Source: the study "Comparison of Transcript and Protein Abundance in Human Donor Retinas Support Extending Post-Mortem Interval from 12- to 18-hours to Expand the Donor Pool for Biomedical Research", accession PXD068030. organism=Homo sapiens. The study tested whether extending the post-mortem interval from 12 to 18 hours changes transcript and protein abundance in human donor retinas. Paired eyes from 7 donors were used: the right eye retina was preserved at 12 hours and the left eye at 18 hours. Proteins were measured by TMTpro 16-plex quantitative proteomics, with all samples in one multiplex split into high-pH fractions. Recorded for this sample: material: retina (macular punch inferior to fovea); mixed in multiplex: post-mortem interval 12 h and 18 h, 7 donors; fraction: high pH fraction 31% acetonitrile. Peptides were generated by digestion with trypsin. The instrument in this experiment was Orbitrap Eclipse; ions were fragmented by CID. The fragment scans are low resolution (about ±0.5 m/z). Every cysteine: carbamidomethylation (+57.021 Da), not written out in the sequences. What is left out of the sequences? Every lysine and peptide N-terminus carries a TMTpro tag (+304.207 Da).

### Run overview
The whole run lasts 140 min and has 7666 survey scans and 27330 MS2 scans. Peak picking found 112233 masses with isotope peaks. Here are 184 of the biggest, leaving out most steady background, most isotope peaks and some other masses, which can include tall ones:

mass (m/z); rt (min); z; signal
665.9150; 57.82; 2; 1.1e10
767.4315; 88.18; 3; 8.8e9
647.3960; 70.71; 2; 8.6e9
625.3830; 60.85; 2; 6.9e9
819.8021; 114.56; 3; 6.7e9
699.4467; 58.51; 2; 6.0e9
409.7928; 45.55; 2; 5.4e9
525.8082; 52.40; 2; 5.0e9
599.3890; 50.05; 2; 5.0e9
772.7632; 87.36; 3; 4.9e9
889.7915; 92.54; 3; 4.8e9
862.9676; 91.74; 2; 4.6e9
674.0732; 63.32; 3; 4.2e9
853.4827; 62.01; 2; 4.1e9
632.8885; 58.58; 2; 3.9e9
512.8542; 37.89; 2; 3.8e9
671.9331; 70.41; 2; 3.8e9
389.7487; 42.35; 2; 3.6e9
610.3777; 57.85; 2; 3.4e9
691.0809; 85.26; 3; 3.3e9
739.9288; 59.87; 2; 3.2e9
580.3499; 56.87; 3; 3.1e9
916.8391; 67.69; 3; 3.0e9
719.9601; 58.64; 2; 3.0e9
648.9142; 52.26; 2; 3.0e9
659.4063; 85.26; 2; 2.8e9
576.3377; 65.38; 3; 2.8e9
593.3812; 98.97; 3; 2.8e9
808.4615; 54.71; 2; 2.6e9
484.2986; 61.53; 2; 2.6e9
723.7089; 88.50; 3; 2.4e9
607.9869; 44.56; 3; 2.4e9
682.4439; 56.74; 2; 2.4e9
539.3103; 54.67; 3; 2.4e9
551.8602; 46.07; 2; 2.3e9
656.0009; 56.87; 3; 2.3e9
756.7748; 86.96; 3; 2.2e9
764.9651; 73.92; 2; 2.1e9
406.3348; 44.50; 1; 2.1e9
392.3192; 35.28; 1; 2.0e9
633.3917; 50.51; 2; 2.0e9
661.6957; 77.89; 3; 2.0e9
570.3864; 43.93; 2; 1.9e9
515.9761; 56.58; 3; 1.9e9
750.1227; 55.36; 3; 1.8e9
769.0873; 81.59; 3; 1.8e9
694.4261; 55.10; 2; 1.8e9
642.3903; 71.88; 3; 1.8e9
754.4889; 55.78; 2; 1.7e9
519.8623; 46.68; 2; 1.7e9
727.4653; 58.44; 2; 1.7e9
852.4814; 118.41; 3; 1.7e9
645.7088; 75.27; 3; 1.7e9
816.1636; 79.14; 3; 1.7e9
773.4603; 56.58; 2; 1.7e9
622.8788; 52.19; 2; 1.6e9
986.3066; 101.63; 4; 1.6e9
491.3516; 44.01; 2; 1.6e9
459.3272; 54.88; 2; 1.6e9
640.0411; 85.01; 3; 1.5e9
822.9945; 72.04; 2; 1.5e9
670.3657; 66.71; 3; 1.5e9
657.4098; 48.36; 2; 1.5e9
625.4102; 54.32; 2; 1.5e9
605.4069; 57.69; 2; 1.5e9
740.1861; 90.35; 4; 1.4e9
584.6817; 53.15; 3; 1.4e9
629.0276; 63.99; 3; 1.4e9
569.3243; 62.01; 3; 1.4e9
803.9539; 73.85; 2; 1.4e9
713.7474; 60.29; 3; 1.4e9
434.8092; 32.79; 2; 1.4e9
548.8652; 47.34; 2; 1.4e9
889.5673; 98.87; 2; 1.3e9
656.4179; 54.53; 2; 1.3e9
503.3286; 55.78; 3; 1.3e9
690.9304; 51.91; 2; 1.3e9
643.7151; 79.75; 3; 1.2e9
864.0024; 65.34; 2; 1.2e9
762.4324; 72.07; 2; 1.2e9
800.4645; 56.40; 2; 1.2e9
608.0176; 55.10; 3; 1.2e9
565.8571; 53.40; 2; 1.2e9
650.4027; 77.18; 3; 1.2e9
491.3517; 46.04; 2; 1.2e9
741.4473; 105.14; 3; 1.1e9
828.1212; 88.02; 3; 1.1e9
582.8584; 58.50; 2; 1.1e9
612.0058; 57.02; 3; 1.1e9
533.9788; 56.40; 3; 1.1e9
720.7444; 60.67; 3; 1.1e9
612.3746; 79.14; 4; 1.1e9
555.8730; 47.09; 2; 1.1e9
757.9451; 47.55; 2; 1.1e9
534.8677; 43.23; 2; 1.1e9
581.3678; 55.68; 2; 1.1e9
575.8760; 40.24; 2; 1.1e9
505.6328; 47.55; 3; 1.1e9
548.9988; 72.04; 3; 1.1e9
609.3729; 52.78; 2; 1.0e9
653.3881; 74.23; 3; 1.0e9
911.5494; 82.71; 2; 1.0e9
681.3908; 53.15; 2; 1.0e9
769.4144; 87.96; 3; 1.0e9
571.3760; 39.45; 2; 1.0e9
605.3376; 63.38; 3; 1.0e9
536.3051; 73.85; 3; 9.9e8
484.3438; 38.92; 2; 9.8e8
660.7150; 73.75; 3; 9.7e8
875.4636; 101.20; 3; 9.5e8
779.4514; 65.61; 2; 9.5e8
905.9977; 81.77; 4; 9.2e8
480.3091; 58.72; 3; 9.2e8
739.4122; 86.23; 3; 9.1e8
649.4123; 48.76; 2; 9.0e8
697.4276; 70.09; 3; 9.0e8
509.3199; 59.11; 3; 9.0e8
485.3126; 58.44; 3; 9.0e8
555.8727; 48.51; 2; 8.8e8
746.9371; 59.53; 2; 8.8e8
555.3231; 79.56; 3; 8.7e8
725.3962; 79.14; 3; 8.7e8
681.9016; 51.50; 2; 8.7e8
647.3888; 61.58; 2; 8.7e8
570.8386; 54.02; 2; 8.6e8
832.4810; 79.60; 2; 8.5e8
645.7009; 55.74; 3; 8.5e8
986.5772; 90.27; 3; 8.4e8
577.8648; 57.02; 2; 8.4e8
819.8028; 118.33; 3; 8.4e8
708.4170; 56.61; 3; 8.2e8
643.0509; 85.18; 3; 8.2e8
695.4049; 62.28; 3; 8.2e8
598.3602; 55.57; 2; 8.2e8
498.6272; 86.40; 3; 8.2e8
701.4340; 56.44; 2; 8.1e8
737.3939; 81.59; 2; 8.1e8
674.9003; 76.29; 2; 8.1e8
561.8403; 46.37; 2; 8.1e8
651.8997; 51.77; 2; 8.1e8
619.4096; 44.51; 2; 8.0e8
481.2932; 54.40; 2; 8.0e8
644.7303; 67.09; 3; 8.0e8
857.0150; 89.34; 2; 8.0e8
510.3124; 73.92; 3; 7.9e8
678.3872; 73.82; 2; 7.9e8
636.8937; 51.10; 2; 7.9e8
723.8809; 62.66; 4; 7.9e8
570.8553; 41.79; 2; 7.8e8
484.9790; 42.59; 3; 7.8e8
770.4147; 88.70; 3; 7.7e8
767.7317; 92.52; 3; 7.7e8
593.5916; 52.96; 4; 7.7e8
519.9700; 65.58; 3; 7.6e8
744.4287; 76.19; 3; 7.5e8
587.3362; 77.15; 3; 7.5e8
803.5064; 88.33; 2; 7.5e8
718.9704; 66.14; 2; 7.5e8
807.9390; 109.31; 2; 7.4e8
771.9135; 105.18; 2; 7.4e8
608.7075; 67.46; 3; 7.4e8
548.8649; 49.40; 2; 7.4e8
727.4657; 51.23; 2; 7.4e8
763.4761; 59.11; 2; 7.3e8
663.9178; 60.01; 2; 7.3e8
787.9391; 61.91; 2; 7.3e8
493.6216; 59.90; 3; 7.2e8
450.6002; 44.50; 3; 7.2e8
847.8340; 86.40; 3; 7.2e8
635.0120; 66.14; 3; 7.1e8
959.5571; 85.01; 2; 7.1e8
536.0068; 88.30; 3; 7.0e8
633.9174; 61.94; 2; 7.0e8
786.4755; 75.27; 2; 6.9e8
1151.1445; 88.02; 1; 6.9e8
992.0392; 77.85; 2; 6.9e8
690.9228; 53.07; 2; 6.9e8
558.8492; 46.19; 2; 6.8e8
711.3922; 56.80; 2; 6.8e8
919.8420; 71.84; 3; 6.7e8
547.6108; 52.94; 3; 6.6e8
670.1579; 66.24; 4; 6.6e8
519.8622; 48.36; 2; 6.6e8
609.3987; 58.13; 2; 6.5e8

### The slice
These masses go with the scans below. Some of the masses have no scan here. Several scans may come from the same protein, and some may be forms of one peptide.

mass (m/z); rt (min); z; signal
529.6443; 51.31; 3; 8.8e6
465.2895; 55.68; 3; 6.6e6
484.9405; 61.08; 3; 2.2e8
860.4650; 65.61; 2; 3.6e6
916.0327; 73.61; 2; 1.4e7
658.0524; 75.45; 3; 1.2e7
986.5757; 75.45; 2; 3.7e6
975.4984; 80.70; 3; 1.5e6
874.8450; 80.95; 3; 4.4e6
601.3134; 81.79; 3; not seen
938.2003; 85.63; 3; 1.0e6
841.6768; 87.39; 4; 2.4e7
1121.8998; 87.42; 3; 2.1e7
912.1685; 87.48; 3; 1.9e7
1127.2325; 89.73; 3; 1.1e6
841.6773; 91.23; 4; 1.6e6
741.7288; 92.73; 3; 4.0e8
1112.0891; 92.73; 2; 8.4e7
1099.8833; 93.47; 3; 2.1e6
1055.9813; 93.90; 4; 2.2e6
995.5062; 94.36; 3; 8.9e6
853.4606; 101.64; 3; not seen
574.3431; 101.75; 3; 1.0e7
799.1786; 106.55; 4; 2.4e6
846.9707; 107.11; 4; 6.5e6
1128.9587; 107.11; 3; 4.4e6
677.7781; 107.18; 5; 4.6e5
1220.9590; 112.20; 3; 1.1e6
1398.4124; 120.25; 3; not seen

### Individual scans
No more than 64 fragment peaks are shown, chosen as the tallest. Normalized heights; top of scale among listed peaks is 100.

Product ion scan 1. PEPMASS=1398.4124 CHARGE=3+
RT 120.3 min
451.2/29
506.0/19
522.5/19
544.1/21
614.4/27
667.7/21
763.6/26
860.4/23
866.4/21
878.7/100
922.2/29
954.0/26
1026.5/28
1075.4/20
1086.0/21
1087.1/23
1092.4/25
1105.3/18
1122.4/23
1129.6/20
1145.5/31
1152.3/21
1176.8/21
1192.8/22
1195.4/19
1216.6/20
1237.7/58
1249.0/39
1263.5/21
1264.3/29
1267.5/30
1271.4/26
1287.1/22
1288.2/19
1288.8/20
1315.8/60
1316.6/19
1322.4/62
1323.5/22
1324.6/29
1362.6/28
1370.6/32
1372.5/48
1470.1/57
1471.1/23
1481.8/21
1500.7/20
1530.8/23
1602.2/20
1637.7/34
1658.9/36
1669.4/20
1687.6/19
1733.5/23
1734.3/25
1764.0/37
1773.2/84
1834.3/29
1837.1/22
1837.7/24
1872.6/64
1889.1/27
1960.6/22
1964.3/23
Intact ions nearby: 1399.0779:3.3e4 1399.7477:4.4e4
Marked peaks:
ion	m/z
y6	878.7
b23 2+	1322.4
b10	1315.8
y9	1237.7
b26-H2O 2+	1470.1
b8	1145.5
y1	451.2
b16	1889.1
y5	763.6
b19 2+	1122.4
b22 2+	1287.1
b12	1500.7
b28 2+	1602.2
b9	1216.6
b10 13C	1316.6
y2	522.5
Shortlist:
  YFVSSGSIAVNADSSVQLLAEEAVTLDMLDLGAAK - highly likely, 90%

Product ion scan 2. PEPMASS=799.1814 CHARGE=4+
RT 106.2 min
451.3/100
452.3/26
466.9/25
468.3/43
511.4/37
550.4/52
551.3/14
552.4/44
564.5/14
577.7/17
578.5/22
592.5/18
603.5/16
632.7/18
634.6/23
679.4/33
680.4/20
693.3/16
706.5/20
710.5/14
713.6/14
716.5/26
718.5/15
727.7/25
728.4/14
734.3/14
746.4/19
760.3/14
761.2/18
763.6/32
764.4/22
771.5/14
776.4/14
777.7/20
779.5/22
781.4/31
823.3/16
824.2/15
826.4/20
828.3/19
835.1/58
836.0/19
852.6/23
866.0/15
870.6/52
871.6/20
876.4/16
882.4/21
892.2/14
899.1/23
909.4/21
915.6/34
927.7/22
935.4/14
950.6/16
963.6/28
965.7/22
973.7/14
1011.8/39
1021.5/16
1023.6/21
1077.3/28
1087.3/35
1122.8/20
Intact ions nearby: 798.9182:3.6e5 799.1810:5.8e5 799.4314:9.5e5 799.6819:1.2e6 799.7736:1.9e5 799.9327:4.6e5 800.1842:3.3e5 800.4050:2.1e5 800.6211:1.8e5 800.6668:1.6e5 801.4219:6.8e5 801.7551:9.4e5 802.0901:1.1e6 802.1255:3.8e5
Marked peaks:
ion	m/z
y1	451.3
b12 2+	835.1
b13 2+	870.6
y2	550.4
b17-H2O 2+	1011.8
y17 2+	1087.3
y3	679.4
y12 2+	763.6
b18 2+	1077.3
y1 13C	452.3
b4	716.5
b14 2+	899.1
b15 2+	927.7
y15 2+	965.7
y18 2+	1122.8
y4	826.4
b3	603.5
b7	1021.5
b6	950.6
y2 13C	551.3
y14 2+	892.2
Shortlist:
  QVALSFAQDFQEAGGSVLTNFEVK - almost certain, 99%

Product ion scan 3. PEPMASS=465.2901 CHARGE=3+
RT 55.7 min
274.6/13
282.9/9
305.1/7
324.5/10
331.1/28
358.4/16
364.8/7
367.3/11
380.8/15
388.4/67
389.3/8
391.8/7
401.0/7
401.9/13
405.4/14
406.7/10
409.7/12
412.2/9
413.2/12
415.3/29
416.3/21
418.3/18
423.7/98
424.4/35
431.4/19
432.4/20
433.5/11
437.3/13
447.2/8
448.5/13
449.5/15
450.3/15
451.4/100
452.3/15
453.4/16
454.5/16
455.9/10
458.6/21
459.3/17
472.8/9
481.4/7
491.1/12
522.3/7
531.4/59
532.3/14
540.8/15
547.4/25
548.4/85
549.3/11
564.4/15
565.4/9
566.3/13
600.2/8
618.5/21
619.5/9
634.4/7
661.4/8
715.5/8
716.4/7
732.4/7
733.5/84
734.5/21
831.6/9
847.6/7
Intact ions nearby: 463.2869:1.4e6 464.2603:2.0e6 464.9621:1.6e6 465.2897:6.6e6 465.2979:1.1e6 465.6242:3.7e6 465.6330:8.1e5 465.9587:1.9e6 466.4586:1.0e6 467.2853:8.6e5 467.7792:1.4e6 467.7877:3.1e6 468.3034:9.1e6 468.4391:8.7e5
Marked peaks:
ion	m/z
y1	451.4
b5 2+	423.7
y2	548.4
b4	733.5
y2-NH3	531.4
y5 2+	424.4
b2	547.4
b3	618.5
b4 13C	734.5
y1 13C	452.3
y2-NH3 13C	532.3
b4 2+	367.3
y2 13C	549.3
b3 13C	619.5
y3	661.4
b4-H2O	715.5
y5	847.6
Shortlist:
  ELADLPK - almost certain, 98%

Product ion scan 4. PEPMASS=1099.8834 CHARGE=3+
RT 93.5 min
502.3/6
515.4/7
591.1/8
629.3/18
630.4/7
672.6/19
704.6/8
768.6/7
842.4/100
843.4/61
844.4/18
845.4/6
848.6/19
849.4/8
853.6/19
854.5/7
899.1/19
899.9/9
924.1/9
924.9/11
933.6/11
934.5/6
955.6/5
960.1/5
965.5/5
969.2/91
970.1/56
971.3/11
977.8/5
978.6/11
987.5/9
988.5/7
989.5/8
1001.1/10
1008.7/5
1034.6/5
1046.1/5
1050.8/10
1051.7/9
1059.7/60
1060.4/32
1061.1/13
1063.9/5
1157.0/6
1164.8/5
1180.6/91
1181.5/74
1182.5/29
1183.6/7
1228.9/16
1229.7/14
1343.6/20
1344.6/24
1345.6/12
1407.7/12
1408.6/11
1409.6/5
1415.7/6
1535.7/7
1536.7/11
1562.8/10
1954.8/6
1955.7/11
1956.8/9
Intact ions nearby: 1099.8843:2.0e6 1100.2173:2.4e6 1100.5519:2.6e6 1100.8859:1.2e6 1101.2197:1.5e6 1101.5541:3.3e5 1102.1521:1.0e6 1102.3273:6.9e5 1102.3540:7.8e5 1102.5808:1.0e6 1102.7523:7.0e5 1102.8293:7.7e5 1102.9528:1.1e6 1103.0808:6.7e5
Marked peaks:
ion	m/z
y7	842.4
b14-H2O 2+	969.2
y10	1180.6
y10 13C	1181.5
y7 13C	843.4
b15 2+	1059.7
y11	1343.6
b11 2+	848.6
b12 2+	899.1
b3	629.3
b18 2+	1228.9
b9	1407.7
b9 13C	1408.6
b13-H2O 2+	933.6
b6	987.5
y10 2+	591.1
b6 13C	988.5
b2	515.4
b10	1535.7
b3 13C	630.4
b14	1954.8
b17 2+	1164.8
Shortlist:
  PLNPNFCFLQCTSAYPLQPEDVNLR - highly likely, 90%

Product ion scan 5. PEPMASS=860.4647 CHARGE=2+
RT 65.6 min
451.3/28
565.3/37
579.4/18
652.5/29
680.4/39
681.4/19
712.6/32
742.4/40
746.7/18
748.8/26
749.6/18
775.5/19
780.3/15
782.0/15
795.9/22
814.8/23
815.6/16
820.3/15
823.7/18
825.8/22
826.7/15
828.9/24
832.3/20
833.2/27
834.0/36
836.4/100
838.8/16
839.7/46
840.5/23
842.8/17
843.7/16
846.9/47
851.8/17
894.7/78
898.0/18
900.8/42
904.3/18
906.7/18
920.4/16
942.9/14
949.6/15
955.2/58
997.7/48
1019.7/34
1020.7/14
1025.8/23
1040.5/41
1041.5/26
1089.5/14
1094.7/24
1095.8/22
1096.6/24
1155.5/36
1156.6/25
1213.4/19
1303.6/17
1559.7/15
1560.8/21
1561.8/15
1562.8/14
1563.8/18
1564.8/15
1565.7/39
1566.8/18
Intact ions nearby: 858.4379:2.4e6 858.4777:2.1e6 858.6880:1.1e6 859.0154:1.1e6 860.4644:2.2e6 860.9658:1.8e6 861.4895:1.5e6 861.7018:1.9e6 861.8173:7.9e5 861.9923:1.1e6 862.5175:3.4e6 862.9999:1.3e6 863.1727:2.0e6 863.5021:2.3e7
Marked peaks: none made
Shortlist: no confident match

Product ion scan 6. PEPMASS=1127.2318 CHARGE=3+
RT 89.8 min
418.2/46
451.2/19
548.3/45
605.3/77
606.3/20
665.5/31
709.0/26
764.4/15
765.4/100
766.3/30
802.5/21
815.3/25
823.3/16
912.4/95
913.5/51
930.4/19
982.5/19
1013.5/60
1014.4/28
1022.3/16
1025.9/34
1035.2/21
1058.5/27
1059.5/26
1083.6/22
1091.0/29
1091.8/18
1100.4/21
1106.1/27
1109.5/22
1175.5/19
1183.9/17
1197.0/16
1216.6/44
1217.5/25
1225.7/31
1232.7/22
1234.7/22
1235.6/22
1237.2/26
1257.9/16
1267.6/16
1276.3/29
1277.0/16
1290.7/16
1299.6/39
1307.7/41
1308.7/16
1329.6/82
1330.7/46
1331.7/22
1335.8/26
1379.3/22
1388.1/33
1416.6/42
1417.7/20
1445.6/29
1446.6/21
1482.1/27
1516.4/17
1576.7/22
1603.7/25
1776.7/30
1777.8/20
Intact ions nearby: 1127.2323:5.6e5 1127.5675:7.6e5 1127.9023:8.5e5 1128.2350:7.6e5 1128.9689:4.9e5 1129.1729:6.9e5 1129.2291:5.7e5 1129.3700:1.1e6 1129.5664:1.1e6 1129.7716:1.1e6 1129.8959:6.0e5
Marked peaks:
ion	m/z
y4	765.4
y5	912.4
b10	1329.6
y3	605.3
y6	1013.5
y5 13C	913.5
y9	1330.7
b1	418.2
y2	548.3
b9	1216.6
b24 2+ or b11	1416.6
y16 2+ or b17 2+	1025.9
b23 2+	1388.1
b10 2+ or y9 2+	665.5
y20 2+	1225.7
y4 13C	766.3
b14	1776.7
y10	1445.6
y6 13C	1014.4
y25 2+	1482.1
b7	1058.5
b11 2+	709.0
b5	815.3
y12	1603.7
b9 13C	1217.5
b21 2+	1234.7
b23-H2O 2+	1379.3
y9 13C	1331.7
b12	1576.7
y10 13C	1446.6
y12 2+	802.5
y3 13C	606.3
b14 13C	1777.8
b6	930.4
y15 2+	982.5
y1	451.2
b20 2+	1183.9
b13-H2O 2+	823.3
Shortlist:
  LPSNVDQSALSCSLSADGM(ox)LTFCGPK - almost certain, 99%

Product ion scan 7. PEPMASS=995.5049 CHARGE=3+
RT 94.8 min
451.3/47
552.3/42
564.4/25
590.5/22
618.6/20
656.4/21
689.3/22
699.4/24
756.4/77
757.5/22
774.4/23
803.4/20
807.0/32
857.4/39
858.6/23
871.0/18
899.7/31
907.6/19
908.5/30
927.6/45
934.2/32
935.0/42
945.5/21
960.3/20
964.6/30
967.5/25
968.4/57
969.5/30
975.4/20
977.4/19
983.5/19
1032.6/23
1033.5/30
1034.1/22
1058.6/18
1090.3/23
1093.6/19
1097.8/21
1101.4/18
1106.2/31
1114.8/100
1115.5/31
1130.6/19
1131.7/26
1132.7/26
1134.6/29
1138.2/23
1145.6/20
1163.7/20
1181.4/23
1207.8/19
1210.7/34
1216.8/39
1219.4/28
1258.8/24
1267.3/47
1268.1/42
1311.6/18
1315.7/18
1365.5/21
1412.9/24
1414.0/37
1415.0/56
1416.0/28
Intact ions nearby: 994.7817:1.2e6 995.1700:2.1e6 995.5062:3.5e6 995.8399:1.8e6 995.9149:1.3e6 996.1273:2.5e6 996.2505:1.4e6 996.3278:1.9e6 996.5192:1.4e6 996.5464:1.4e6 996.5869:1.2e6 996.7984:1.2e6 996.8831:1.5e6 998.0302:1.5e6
Marked peaks:
ion	m/z
b17 2+	1114.8
y4	756.4
b20 2+	1267.3
y1	451.3
y2	552.3
y5	857.4
b19 2+	1216.8
b11 2+	807.0
b6	964.6
y3	699.4
y5 13C	858.6
y4 13C	757.5
b7	1093.6
b9	1311.6
Shortlist:
  WVSTSVESMDWDSAIQTGFTK via the M+1 peak - highly likely, 90%

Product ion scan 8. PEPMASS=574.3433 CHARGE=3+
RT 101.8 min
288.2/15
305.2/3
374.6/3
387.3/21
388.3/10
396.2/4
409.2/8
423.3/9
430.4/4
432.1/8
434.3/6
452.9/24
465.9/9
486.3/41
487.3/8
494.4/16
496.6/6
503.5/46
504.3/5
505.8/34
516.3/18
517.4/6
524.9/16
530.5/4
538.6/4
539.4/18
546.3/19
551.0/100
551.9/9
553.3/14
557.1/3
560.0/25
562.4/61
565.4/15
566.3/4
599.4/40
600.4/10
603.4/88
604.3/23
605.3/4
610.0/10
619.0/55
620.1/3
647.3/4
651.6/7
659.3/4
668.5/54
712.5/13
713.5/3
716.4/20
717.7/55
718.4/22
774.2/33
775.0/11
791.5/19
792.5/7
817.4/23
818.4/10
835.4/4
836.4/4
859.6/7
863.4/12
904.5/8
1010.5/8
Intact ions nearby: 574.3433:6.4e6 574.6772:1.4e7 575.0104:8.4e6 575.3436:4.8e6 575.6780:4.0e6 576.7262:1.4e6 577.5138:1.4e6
Marked peaks:
ion	m/z
b7-H2O 2+	551.0
y5	603.4
b10 2+	717.7
b6 2+	503.5
b11 2+	774.2
b7 2+	560.0
y5 13C	604.3
y7	817.4
y6	716.4
b4	791.5
y4	516.3
b6-H2O 2+	494.4
b2	565.4
y2	288.2
y7 13C	818.4
y8 2+	465.9
y7 2+	409.2
b5	904.5
b4 13C	792.5
y4 13C	517.4
b2 13C	566.3
y9 2+	530.5
Shortlist:
  FIPEITISDILR - highly likely, 90%

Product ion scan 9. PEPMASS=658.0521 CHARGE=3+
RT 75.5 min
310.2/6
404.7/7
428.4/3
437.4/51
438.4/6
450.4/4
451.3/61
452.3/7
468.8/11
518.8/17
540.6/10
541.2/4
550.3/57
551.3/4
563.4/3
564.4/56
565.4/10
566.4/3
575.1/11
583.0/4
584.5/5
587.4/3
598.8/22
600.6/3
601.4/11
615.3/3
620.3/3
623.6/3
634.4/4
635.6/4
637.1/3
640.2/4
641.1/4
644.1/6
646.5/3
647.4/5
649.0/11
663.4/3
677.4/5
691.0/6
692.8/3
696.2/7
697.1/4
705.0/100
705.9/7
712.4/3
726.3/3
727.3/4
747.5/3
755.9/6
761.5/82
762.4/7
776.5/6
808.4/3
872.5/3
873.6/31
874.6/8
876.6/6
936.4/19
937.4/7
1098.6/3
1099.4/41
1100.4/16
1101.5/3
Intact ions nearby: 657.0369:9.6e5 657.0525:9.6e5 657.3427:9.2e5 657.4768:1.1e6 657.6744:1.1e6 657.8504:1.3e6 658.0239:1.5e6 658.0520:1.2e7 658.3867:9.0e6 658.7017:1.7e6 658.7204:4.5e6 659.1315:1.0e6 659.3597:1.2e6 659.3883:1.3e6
Marked peaks:
ion	m/z
b10 2+	705.0
b11 2+	761.5
y1	451.3
b7 2+	550.3
y2	564.4
y5 2+	437.4
b7	1099.4
y5	873.6
b8 2+	598.8
b6	936.4
y6 2+	518.8
b7 13C	1100.4
b6 2+	468.8
y2 13C	565.4
y5 13C	874.6
y1 13C	452.3
b6 13C	937.4
y4	776.5
b4	677.4
y7 2+	583.0
y3	663.4
b5	808.4
b3	620.3
Shortlist:
  SIDGMQYPIVIK - almost certain, 99%

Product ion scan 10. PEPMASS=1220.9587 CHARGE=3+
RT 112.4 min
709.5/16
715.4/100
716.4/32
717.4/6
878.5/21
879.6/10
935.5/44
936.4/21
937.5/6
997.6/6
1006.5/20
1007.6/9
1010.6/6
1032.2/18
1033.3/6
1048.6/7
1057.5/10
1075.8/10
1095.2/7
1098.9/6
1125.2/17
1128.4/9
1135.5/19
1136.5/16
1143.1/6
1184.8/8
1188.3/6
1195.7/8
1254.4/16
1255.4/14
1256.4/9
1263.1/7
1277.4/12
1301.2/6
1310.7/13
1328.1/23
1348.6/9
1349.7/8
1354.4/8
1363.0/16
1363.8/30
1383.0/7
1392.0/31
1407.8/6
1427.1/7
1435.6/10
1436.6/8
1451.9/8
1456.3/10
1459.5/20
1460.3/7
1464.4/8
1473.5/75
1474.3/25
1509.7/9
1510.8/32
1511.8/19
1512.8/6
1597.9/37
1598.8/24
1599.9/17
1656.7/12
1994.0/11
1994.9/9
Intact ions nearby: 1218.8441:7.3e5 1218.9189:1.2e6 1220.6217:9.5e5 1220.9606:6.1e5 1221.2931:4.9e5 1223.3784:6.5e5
Marked peaks:
ion	m/z
y7	715.4
b23 2+	1473.5
y9	935.5
y7 13C	716.4
b22 2+	1392.0
b20 2+	1328.1
y8	878.5
y10	1006.5
y11	1135.5
b19-H2O 2+	1254.4
y11 13C	1136.5
y25 2+ or b21 2+	1363.0
b27 2+	1656.7
y8 13C	879.6
y10 13C	1007.6
y14	1509.7
b23-H2O 2+	1464.4
y26 2+	1427.1
b19 2+	1263.1
Shortlist:
  LQ(deam)YPELFDSLSPEAVRCTIEAGYPGVLSSR via the M+1 peak - more likely than not, 80%
  LQYPELFDSLSPEAVRCTIEAGYPGVLSSR via the M+2 peak - less likely, 5%
Deamidation and a 13C precursor both add about 1 Da.

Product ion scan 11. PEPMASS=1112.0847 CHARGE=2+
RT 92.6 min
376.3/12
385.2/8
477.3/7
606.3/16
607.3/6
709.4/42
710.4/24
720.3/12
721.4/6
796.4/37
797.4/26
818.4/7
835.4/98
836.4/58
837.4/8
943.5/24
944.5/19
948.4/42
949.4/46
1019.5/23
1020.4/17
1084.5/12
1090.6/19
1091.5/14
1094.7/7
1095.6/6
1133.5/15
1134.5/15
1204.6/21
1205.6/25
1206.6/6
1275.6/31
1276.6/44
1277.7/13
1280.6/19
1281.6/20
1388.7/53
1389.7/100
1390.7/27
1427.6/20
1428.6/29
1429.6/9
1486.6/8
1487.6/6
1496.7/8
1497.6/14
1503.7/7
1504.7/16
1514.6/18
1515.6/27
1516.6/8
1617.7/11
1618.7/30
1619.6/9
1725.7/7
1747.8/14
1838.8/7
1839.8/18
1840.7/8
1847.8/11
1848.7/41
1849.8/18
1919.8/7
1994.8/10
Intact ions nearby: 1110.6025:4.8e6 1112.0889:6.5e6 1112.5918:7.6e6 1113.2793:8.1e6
Marked peaks:
ion	m/z
b5	835.4
b5 13C	836.4
y12	1388.7
b6	948.4
y6	709.4
y7	796.4
y11	1275.6
y8	943.5
y6 13C	710.4
b7	1019.5
y10	1204.6
b10	1427.6
b9	1280.6
y9	1090.6
y8 13C	944.5
b11	1514.6
b7 13C	1020.4
b3	606.3
b8	1133.5
b11-NH3	1497.6
y9 13C	1091.5
b1	376.3
b4	720.3
y14	1617.7
y16	1847.8
b11-H2O	1496.7
y3	385.2
b14	1838.8
b2	477.3
y13	1503.7
b5-NH3	818.4
b4 13C	721.4
b3 13C	607.3
Shortlist:
  ATENDIANFFSPLNPIR - almost certain, 99%

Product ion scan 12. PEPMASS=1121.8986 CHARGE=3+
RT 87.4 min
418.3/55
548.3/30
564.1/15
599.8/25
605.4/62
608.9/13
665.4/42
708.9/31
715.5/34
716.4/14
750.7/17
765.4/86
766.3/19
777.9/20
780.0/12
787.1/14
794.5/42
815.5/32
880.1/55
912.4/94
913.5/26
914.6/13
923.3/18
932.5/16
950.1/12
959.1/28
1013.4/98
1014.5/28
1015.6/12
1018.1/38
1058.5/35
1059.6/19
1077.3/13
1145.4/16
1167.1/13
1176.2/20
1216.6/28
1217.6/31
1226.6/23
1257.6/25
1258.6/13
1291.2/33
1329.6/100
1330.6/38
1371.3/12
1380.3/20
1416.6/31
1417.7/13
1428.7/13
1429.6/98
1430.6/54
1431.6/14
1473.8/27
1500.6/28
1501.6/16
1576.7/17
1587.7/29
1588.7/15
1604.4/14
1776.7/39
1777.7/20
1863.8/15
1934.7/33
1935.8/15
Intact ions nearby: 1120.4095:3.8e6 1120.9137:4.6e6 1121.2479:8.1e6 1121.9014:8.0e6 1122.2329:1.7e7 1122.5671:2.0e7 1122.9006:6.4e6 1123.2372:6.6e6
Compared with scan 6, this peptide measures about 16.00 Da lighter. Shared peaks include scan 6's b11 2+, b12, b14, y2, y3, y4, y5 and y6. Shifted by that mass, divided by the ion's charge: that scan's b20 2+ to 1176.2, b21 2+ to 1226.6, b23 2+ to 1380.3, y10 to 1429.6, y12 to 1587.7.
Marked peaks:
ion	m/z
b10	1329.6
y6	1013.4
y10	1429.6
y5	912.4
y4	765.4
y3	605.4
b14-H2O 2+	880.1
b1	418.3
y10 13C	1430.6
y12 2+	794.5
b10 2+	665.4
b14	1776.7
y16 2+	1018.1
b10 13C	1330.6
b7	1058.5
y10 2+	715.5
b22-H2O 2+	1291.2
b5	815.5
b11 2+	708.9
b11	1416.6
y20 2+	1217.6
y2	548.3
y12	1587.7
b9	1216.6
b16-H2O 2+	959.1
y6 13C	1014.5
y11	1500.6
y25 2+	1473.8
y5 13C	913.5
y8	1257.6
b21 2+	1226.6
b14 13C	1777.7
b23 2+	1380.3
b20 2+	1176.2
y4 13C	766.3
b7 13C	1059.6
b12	1576.7
y11 2+	750.7
b8	1145.4
b15 2+	932.5
y11 13C	1501.6
y12 13C	1588.7
b15	1863.8
b20-H2O 2+	1167.1
b9 2+	608.9
b11 13C	1417.7
y8 13C	1258.6
b23-H2O 2+	1371.3
Shortlist:
  LPSNVDQSALSCSLSADGMLTFCGPK - almost certain, 99%

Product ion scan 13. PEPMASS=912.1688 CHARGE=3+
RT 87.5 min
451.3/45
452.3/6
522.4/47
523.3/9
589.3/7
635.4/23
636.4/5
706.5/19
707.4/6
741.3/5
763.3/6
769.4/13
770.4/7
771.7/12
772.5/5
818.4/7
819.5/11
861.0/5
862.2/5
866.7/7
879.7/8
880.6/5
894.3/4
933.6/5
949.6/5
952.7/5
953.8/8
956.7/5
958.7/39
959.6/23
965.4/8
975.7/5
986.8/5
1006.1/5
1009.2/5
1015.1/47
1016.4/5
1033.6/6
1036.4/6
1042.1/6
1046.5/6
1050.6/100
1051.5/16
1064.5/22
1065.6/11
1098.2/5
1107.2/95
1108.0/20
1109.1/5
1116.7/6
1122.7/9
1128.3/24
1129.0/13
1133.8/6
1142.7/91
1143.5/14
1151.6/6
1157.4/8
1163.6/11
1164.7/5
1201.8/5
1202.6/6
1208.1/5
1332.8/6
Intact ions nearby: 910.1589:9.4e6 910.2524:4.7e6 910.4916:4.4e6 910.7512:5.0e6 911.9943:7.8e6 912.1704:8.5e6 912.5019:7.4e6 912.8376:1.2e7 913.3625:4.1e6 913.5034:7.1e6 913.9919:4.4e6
Marked peaks:
ion	m/z
b18 2+	1050.6
b19 2+	1107.2
b20 2+	1142.7
y2	522.4
b17 2+	1015.1
y1	451.3
b16 2+	958.7
y3	635.4
b7	1064.5
y4	706.5
y5	819.5
b7 13C	1065.6
y2 13C	523.3
b6	965.4
b5	818.4
b3	589.3
y7	1033.6
b7-H2O	1046.5
y11-NH3	1332.8
y1 13C	452.3
y4 13C	707.4
b12-H2O 2+	763.3
b8	1151.6
y3 13C	636.4
Shortlist:
  NAVTQFVSSM(ox)SASADVLALAK - almost certain, 99%

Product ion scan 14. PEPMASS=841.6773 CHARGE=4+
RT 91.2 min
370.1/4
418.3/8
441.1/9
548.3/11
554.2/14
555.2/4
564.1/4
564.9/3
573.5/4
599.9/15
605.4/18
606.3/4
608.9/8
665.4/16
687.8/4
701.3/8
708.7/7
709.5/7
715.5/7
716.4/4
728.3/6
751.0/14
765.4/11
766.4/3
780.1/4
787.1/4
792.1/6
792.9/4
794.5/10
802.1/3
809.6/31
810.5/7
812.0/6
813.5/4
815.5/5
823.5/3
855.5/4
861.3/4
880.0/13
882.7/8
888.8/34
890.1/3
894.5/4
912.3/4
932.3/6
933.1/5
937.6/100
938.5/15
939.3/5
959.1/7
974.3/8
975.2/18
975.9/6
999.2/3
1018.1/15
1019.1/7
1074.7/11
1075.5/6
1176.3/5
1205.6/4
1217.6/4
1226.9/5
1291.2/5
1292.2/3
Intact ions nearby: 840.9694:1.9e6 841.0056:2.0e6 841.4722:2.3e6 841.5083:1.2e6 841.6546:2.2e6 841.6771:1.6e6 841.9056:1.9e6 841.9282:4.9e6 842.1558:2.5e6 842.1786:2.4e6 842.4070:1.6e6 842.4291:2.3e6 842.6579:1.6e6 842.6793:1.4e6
The same neutral mass as scan 12, in a different charge state, but 4 min later. Recurring here: that scan's b10 2+, b20 2+, y2, y3, y4, y11 2+, y12 2+ and y16 2+.
Marked peaks:
ion	m/z
b14 2+	888.8
y3	605.4
b10 2+	665.4
y16 2+	1018.1
y11 2+	751.0
b14-H2O 2+	880.0
y4	765.4
y2	548.3
y17 2+	1074.7
y12 2+	794.5
b1	418.3
y15 2+	974.3
b5	815.5
b20 2+	1176.3
y3 13C	606.3
y4 13C	766.4
Shortlist:
  LPSNVDQSALSCSLSADGMLTFCGPK - almost certain, 99%

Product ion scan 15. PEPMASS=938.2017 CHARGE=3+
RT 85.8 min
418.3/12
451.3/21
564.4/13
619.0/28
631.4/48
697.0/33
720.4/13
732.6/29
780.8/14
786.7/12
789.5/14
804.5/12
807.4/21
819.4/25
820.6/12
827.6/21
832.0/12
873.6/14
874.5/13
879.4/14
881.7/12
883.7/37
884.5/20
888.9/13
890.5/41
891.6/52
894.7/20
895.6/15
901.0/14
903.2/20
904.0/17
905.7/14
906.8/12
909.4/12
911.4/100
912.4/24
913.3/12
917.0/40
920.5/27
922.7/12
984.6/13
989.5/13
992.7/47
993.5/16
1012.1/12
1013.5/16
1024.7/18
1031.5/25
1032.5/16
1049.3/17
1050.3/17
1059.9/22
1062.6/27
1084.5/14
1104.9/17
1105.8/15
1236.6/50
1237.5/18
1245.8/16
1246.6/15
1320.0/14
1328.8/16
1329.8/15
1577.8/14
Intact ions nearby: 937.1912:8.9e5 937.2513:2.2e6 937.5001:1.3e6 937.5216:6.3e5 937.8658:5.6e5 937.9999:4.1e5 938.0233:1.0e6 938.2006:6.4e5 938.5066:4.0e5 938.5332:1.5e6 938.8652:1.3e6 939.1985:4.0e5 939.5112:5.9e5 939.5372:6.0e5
Marked peaks: none made
Shortlist: unidentified

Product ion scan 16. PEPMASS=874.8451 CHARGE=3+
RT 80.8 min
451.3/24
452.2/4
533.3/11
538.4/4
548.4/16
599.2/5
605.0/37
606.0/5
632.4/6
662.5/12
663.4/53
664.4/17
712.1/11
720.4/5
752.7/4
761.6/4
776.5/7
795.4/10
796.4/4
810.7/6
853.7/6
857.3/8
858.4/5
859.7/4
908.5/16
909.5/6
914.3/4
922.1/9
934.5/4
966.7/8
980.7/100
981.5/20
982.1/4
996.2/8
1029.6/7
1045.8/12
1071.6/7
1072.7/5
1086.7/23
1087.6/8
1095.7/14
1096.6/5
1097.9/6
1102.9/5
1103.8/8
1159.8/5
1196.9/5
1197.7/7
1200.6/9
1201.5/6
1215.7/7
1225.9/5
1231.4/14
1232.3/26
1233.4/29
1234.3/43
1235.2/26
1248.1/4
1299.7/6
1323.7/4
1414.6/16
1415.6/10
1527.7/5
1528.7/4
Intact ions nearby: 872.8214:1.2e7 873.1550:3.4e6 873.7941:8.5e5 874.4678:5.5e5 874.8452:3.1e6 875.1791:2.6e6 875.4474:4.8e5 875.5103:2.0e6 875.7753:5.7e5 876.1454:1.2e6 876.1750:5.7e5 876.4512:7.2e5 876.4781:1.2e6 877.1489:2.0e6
Marked peaks:
ion	m/z
b11 2+	980.7
y3	663.4
y5 2+	605.0
y1	451.3
b13 2+	1086.7
y3 13C	664.4
b5	908.5
b9	1414.6
y4	1095.7
y6 2+	662.5
y12 2+	1045.8
b2	533.3
y7 2+	712.1
b9 13C	1415.6
b4	795.4
b7	1200.6
y11 2+	996.2
y8 2+	776.5
b6	1071.6
b8	1299.7
b7 13C	1201.5
b3	632.4
b5 13C	909.5
y4 13C	1096.6
b10	1527.7
b6 13C	1072.7
y1 13C	452.2
b4 13C	796.4
b10 13C	1528.7
y6	1323.7
Shortlist:
  IDVYLYEVDIKPDK - almost certain, 99%

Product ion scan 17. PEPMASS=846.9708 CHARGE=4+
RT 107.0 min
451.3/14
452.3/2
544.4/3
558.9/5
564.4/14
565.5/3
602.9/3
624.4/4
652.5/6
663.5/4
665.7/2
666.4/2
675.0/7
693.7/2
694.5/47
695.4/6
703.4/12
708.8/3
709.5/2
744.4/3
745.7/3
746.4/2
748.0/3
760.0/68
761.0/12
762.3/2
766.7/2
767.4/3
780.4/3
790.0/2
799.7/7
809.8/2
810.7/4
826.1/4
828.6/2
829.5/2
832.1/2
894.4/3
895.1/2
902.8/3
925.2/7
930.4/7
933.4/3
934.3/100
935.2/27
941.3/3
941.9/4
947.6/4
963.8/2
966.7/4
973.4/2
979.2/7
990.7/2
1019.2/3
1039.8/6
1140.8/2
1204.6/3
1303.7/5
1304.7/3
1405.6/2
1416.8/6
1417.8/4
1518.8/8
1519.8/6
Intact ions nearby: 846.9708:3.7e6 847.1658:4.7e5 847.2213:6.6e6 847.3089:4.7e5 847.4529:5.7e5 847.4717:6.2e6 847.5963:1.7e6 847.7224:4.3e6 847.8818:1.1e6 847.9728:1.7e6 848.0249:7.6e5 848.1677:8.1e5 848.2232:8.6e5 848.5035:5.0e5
Marked peaks:
ion	m/z
y15 2+	934.3
b11 2+	760.0
b10-H2O 2+	694.5
y1	451.3
y2	564.4
b10 2+	703.4
b11	1518.8
y24 2+	1416.8
b11 13C	1519.8
y3	663.5
b4	767.4
y17 2+	1019.2
y2 13C	565.5
y1 13C	452.3
b10	1405.6
b3	666.4
Shortlist:
  TFITSDFMTGIPATPGNEIPVEVVLK - almost certain, 99%

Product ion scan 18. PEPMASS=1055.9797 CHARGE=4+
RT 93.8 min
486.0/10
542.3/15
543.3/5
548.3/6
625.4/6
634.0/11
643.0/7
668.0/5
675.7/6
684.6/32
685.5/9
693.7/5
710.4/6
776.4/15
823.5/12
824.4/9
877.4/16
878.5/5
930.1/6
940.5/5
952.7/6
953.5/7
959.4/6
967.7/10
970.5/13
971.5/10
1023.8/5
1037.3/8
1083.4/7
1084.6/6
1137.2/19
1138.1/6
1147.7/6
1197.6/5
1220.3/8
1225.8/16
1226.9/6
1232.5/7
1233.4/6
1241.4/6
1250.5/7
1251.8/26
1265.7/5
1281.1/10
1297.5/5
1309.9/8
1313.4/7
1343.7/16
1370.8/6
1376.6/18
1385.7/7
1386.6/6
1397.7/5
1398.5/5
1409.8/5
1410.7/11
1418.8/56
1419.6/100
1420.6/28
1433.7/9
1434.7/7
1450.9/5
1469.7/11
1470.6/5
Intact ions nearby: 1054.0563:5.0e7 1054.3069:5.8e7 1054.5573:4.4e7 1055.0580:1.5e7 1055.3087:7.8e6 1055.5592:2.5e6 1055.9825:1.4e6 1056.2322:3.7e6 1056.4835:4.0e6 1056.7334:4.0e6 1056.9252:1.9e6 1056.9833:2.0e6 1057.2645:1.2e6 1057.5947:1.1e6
Marked peaks:
ion	m/z
y31 2+	1418.8
b9-H2O 2+	684.6
b6 2+	542.3
b5	970.5
b4	823.5
b5 2+	486.0
b5 13C	971.5
b9	1385.7
b3	710.4
b9 13C	1386.6
b7	1197.6
Shortlist:
  YIELFLNSTPGGGSGMGGSGMGGYGRDGMDN(deam)QGGYGSVGR - less likely, 30%
  YIELFLNSTPGGGSGMGGSGMGGYGRDGMDNQ(deam)GGYGSVGR - less likely, 10%
The site of the modification is ambiguous.

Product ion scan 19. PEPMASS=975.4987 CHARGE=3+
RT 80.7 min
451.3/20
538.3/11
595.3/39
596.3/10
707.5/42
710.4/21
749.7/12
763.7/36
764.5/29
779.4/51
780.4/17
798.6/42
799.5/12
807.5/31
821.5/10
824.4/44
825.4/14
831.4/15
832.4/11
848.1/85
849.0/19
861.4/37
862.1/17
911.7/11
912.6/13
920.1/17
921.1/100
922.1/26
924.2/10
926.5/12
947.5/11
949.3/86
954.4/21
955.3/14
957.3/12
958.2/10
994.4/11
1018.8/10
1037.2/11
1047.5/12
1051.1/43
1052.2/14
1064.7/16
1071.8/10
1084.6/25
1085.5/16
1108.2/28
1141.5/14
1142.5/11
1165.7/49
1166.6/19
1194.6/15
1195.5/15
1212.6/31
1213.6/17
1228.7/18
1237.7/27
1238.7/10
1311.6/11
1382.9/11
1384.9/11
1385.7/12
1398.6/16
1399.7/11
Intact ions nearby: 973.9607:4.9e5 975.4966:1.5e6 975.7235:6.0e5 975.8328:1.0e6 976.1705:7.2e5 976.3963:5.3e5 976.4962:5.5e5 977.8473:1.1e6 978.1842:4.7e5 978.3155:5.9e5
Marked peaks:
ion	m/z
b13 2+	921.1
b12-H2O 2+	848.1
b17 2+	1165.7
y5	824.4
b15 2+	1051.1
b11-H2O 2+	798.6
b9 2+	707.5
y3	595.3
b10 2+	763.7
y8	1212.6
b11 2+	807.5
b16 2+	1108.2
b19 2+	1237.7
y7	1084.6
y4	710.4
y6-NH3	954.4
y1	451.3
b19-H2O 2+	1228.7
y8 13C	1213.6
y7 13C	1085.5
y10	1398.6
b4	831.4
y5 13C	825.4
b6	1141.5
y6-NH3 13C	955.3
y16 2+	1047.5
y10 13C	1399.7
b6 13C	1142.5
y2	538.3
b5	994.4
y9	1311.6
y3 13C	596.3
Shortlist:
  EMEHYFSQGLSVQLFNDGSK - almost certain, 99%

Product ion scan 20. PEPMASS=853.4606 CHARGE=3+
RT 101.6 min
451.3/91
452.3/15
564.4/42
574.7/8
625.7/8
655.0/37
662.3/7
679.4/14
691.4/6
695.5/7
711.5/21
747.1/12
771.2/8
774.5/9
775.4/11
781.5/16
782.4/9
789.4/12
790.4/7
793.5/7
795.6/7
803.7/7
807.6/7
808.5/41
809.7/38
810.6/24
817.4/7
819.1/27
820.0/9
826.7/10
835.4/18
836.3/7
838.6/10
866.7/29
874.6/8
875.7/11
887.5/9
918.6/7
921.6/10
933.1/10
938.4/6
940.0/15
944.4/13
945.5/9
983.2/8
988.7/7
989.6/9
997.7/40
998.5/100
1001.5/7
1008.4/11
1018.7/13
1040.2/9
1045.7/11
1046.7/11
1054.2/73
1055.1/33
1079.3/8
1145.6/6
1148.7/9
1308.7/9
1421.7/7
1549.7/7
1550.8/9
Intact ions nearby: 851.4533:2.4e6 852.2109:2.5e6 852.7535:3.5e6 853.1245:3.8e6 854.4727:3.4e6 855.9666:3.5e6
Marked peaks:
ion	m/z
y1	451.3
b15 2+	1054.2
y2	564.4
y4	808.5
b14 2+	997.7
b8 2+	655.0
b12-H2O 2+	866.7
b11 2+	819.1
b9 2+	711.5
b4	781.5
b13 2+	940.0
y3	679.4
b5	944.4
b10 2+	775.4
b12 2+	875.7
y5	921.6
b4 13C	782.4
b8	1308.7
y8 2+	625.7
b9	1421.7
y11 2+	807.6
b10	1549.7
b14-H2O 2+	988.7
b7	1145.6
Shortlist:
  FESIYSNYLQSIEDIK via the M+1 peak - almost certain, 99%

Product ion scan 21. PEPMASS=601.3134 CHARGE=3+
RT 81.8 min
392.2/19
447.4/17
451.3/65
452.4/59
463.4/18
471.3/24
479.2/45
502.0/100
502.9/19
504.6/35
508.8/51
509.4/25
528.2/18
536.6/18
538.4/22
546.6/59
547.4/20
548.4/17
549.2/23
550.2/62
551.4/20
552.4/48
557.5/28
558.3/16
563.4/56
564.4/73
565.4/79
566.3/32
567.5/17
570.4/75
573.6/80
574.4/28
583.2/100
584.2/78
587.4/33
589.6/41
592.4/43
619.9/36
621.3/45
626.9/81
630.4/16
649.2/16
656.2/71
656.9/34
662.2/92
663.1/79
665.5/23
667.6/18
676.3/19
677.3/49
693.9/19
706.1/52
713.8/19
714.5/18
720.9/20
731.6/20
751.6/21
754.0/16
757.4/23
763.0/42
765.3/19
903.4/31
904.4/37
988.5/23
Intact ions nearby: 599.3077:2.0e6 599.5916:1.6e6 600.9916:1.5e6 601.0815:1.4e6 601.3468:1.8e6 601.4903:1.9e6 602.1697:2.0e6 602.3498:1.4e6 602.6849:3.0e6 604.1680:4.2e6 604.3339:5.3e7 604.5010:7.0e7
Marked peaks:
ion	m/z
b9 2+	662.2
b8 2+	626.9
b7 2+	570.4
y5	550.2
b10 2+	706.1
y4	479.2
b6 2+	504.6
b4	765.3
y3	392.2
Shortlist:
  LYALDQMIASCGR - highly likely, 90%

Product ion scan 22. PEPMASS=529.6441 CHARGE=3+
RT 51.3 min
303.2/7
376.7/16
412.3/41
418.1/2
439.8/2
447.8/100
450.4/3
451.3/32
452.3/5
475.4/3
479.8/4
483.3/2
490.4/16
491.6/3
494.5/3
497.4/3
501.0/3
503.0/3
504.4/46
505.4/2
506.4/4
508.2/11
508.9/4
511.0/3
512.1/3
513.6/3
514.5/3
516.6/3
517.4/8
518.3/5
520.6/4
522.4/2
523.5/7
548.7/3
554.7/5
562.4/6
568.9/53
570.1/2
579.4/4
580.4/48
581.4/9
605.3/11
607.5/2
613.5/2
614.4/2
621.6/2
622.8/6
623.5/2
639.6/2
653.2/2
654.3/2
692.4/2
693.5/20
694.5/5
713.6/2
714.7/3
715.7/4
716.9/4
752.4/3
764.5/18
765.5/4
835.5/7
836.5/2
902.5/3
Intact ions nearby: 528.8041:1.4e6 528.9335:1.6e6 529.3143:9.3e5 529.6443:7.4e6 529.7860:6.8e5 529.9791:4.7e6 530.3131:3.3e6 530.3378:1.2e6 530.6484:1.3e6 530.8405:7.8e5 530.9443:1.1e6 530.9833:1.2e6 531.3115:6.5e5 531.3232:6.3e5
Marked peaks:
ion	m/z
b5 2+	447.8
b7 2+	568.9
y2	580.4
b6 2+	504.4
b4 2+	412.3
y1	451.3
y3	693.5
y4	764.5
b3 2+	376.7
b2	605.3
y2 13C	581.4
y5	835.5
y1 13C	452.3
y3 13C	694.5
y4 13C	765.5
b3	752.4
y5 13C	836.5
Shortlist:
  YHFAALEK - almost certain, 99%

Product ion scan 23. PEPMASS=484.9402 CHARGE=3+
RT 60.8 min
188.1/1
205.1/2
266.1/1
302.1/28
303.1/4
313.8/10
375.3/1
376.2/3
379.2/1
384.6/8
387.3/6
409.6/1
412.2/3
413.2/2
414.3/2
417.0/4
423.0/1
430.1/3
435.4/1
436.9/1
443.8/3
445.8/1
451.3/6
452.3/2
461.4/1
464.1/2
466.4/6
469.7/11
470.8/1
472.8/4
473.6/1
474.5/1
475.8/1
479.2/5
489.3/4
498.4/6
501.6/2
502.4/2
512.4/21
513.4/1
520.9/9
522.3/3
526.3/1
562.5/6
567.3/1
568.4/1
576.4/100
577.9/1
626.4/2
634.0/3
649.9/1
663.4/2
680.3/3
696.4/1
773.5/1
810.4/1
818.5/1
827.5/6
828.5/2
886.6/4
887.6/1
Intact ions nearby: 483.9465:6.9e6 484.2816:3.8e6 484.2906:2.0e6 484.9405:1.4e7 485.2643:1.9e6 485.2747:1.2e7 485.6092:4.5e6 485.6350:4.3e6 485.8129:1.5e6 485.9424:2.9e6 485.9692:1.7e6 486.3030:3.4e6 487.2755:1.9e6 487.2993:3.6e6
Marked peaks:
ion	m/z
b7 2+	576.4
y2	302.1
b6 2+	512.4
b3 2+	313.8
b7 3+	384.6
b4 2+	387.3
y6	827.5
b2	489.3
b5	886.6
y3	430.1
b1	376.2
y3-H2O	412.2
y5	680.3
b5 2+	443.8
y6 13C	828.5
b5 13C	887.6
Shortlist:
  AIHFIHQPW - almost certain, 99%

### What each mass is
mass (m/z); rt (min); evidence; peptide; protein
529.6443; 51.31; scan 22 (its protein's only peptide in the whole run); YHFAALEK; CWF19L1 (rests on one peptide)
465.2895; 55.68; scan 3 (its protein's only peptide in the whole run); ELADLPK; UTP14A (or a close relative) (rests on one peptide)
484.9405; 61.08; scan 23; AIHFIHQPW; RLBP1
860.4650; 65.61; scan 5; unknown; -
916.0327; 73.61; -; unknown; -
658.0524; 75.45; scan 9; SIDGMQYPIVIK; L2HGDH
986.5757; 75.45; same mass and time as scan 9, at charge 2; SIDGMQYPIVIK; L2HGDH
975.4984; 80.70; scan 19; EMEHYFSQGLSVQLFNDGSK; PGM3
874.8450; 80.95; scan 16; IDVYLYEVDIKPDK; AGO3
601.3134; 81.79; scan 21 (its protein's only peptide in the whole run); LYALDQMIASCGR; RB1CC1 (rests on one peptide)
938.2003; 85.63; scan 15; unknown; -
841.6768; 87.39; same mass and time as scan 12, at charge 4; LPSNVDQSALSCSLSADGMLTFCGPK; CRYAA
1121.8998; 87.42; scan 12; LPSNVDQSALSCSLSADGMLTFCGPK; CRYAA
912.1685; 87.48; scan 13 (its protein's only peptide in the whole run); NAVTQFVSSM(ox)SASADVLALAK; UQCRFS1P1 (or a close relative) (rests on one peptide)
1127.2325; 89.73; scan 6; LPSNVDQSALSCSLSADGM(ox)LTFCGPK; CRYAA
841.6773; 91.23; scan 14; LPSNVDQSALSCSLSADGMLTFCGPK; CRYAA
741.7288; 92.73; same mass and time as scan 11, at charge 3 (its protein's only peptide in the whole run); ATENDIANFFSPLNPIR; HNRNPH3 (rests on one peptide)
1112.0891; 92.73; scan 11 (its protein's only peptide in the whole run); ATENDIANFFSPLNPIR; HNRNPH3 (rests on one peptide)
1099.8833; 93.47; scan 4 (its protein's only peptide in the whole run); PLNPNFCFLQCTSAYPLQPEDVNLR; NANS (rests on one peptide)
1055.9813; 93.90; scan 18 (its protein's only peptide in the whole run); YIELFLNSTPGGGSGMGGSGMGGYGRDGMDN(deam)QGGYGSVGR (only a guess); HNRNPH3, if the peptide is right (rests on one peptide)
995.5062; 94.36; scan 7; WVSTSVESMDWDSAIQTGFTK via the M+1 peak; HEBP2
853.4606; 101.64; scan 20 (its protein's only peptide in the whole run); FESIYSNYLQSIEDIK via the M+1 peak; RB1CC1 (rests on one peptide)
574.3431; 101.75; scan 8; FIPEITISDILR; L2HGDH
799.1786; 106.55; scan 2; QVALSFAQDFQEAGGSVLTNFEVK; L2HGDH
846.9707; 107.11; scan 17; TFITSDFMTGIPATPGNEIPVEVVLK; GMPS
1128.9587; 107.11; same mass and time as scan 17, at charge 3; TFITSDFMTGIPATPGNEIPVEVVLK; GMPS
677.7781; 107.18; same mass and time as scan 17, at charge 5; TFITSDFMTGIPATPGNEIPVEVVLK; GMPS
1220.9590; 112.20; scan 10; LQ(deam)YPELFDSLSPEAVRCTIEAGYPGVLSSR via the M+1 peak (uncertain); RLBP1
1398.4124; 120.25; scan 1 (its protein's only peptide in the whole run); YFVSSGSIAVNADSSVQLLAEEAVTLDMLDLGAAK; ATP5F1D (rests on one peptide)

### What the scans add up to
- Scans 2, 8 and 9: 3 peptides of L-2-hydroxyglutarate dehydrogenase, mitochondrial (L2HGDH, Q9H9P8). These scans cover residues 197-220, 232-243 and 388-399 of its 463 residues.
- Scans 10 and 23: 2 peptides of Retinaldehyde-binding protein 1 (RLBP1, P12271). These scans cover residues 122-151 and 237-245 of its 317 residues.
- Scans 20 and 21: 2 peptides of RB1-inducible coiled-coil protein 1 (RB1CC1, Q8TDY2). These scans cover residues 171-186 and 369-381 of its 1594 residues.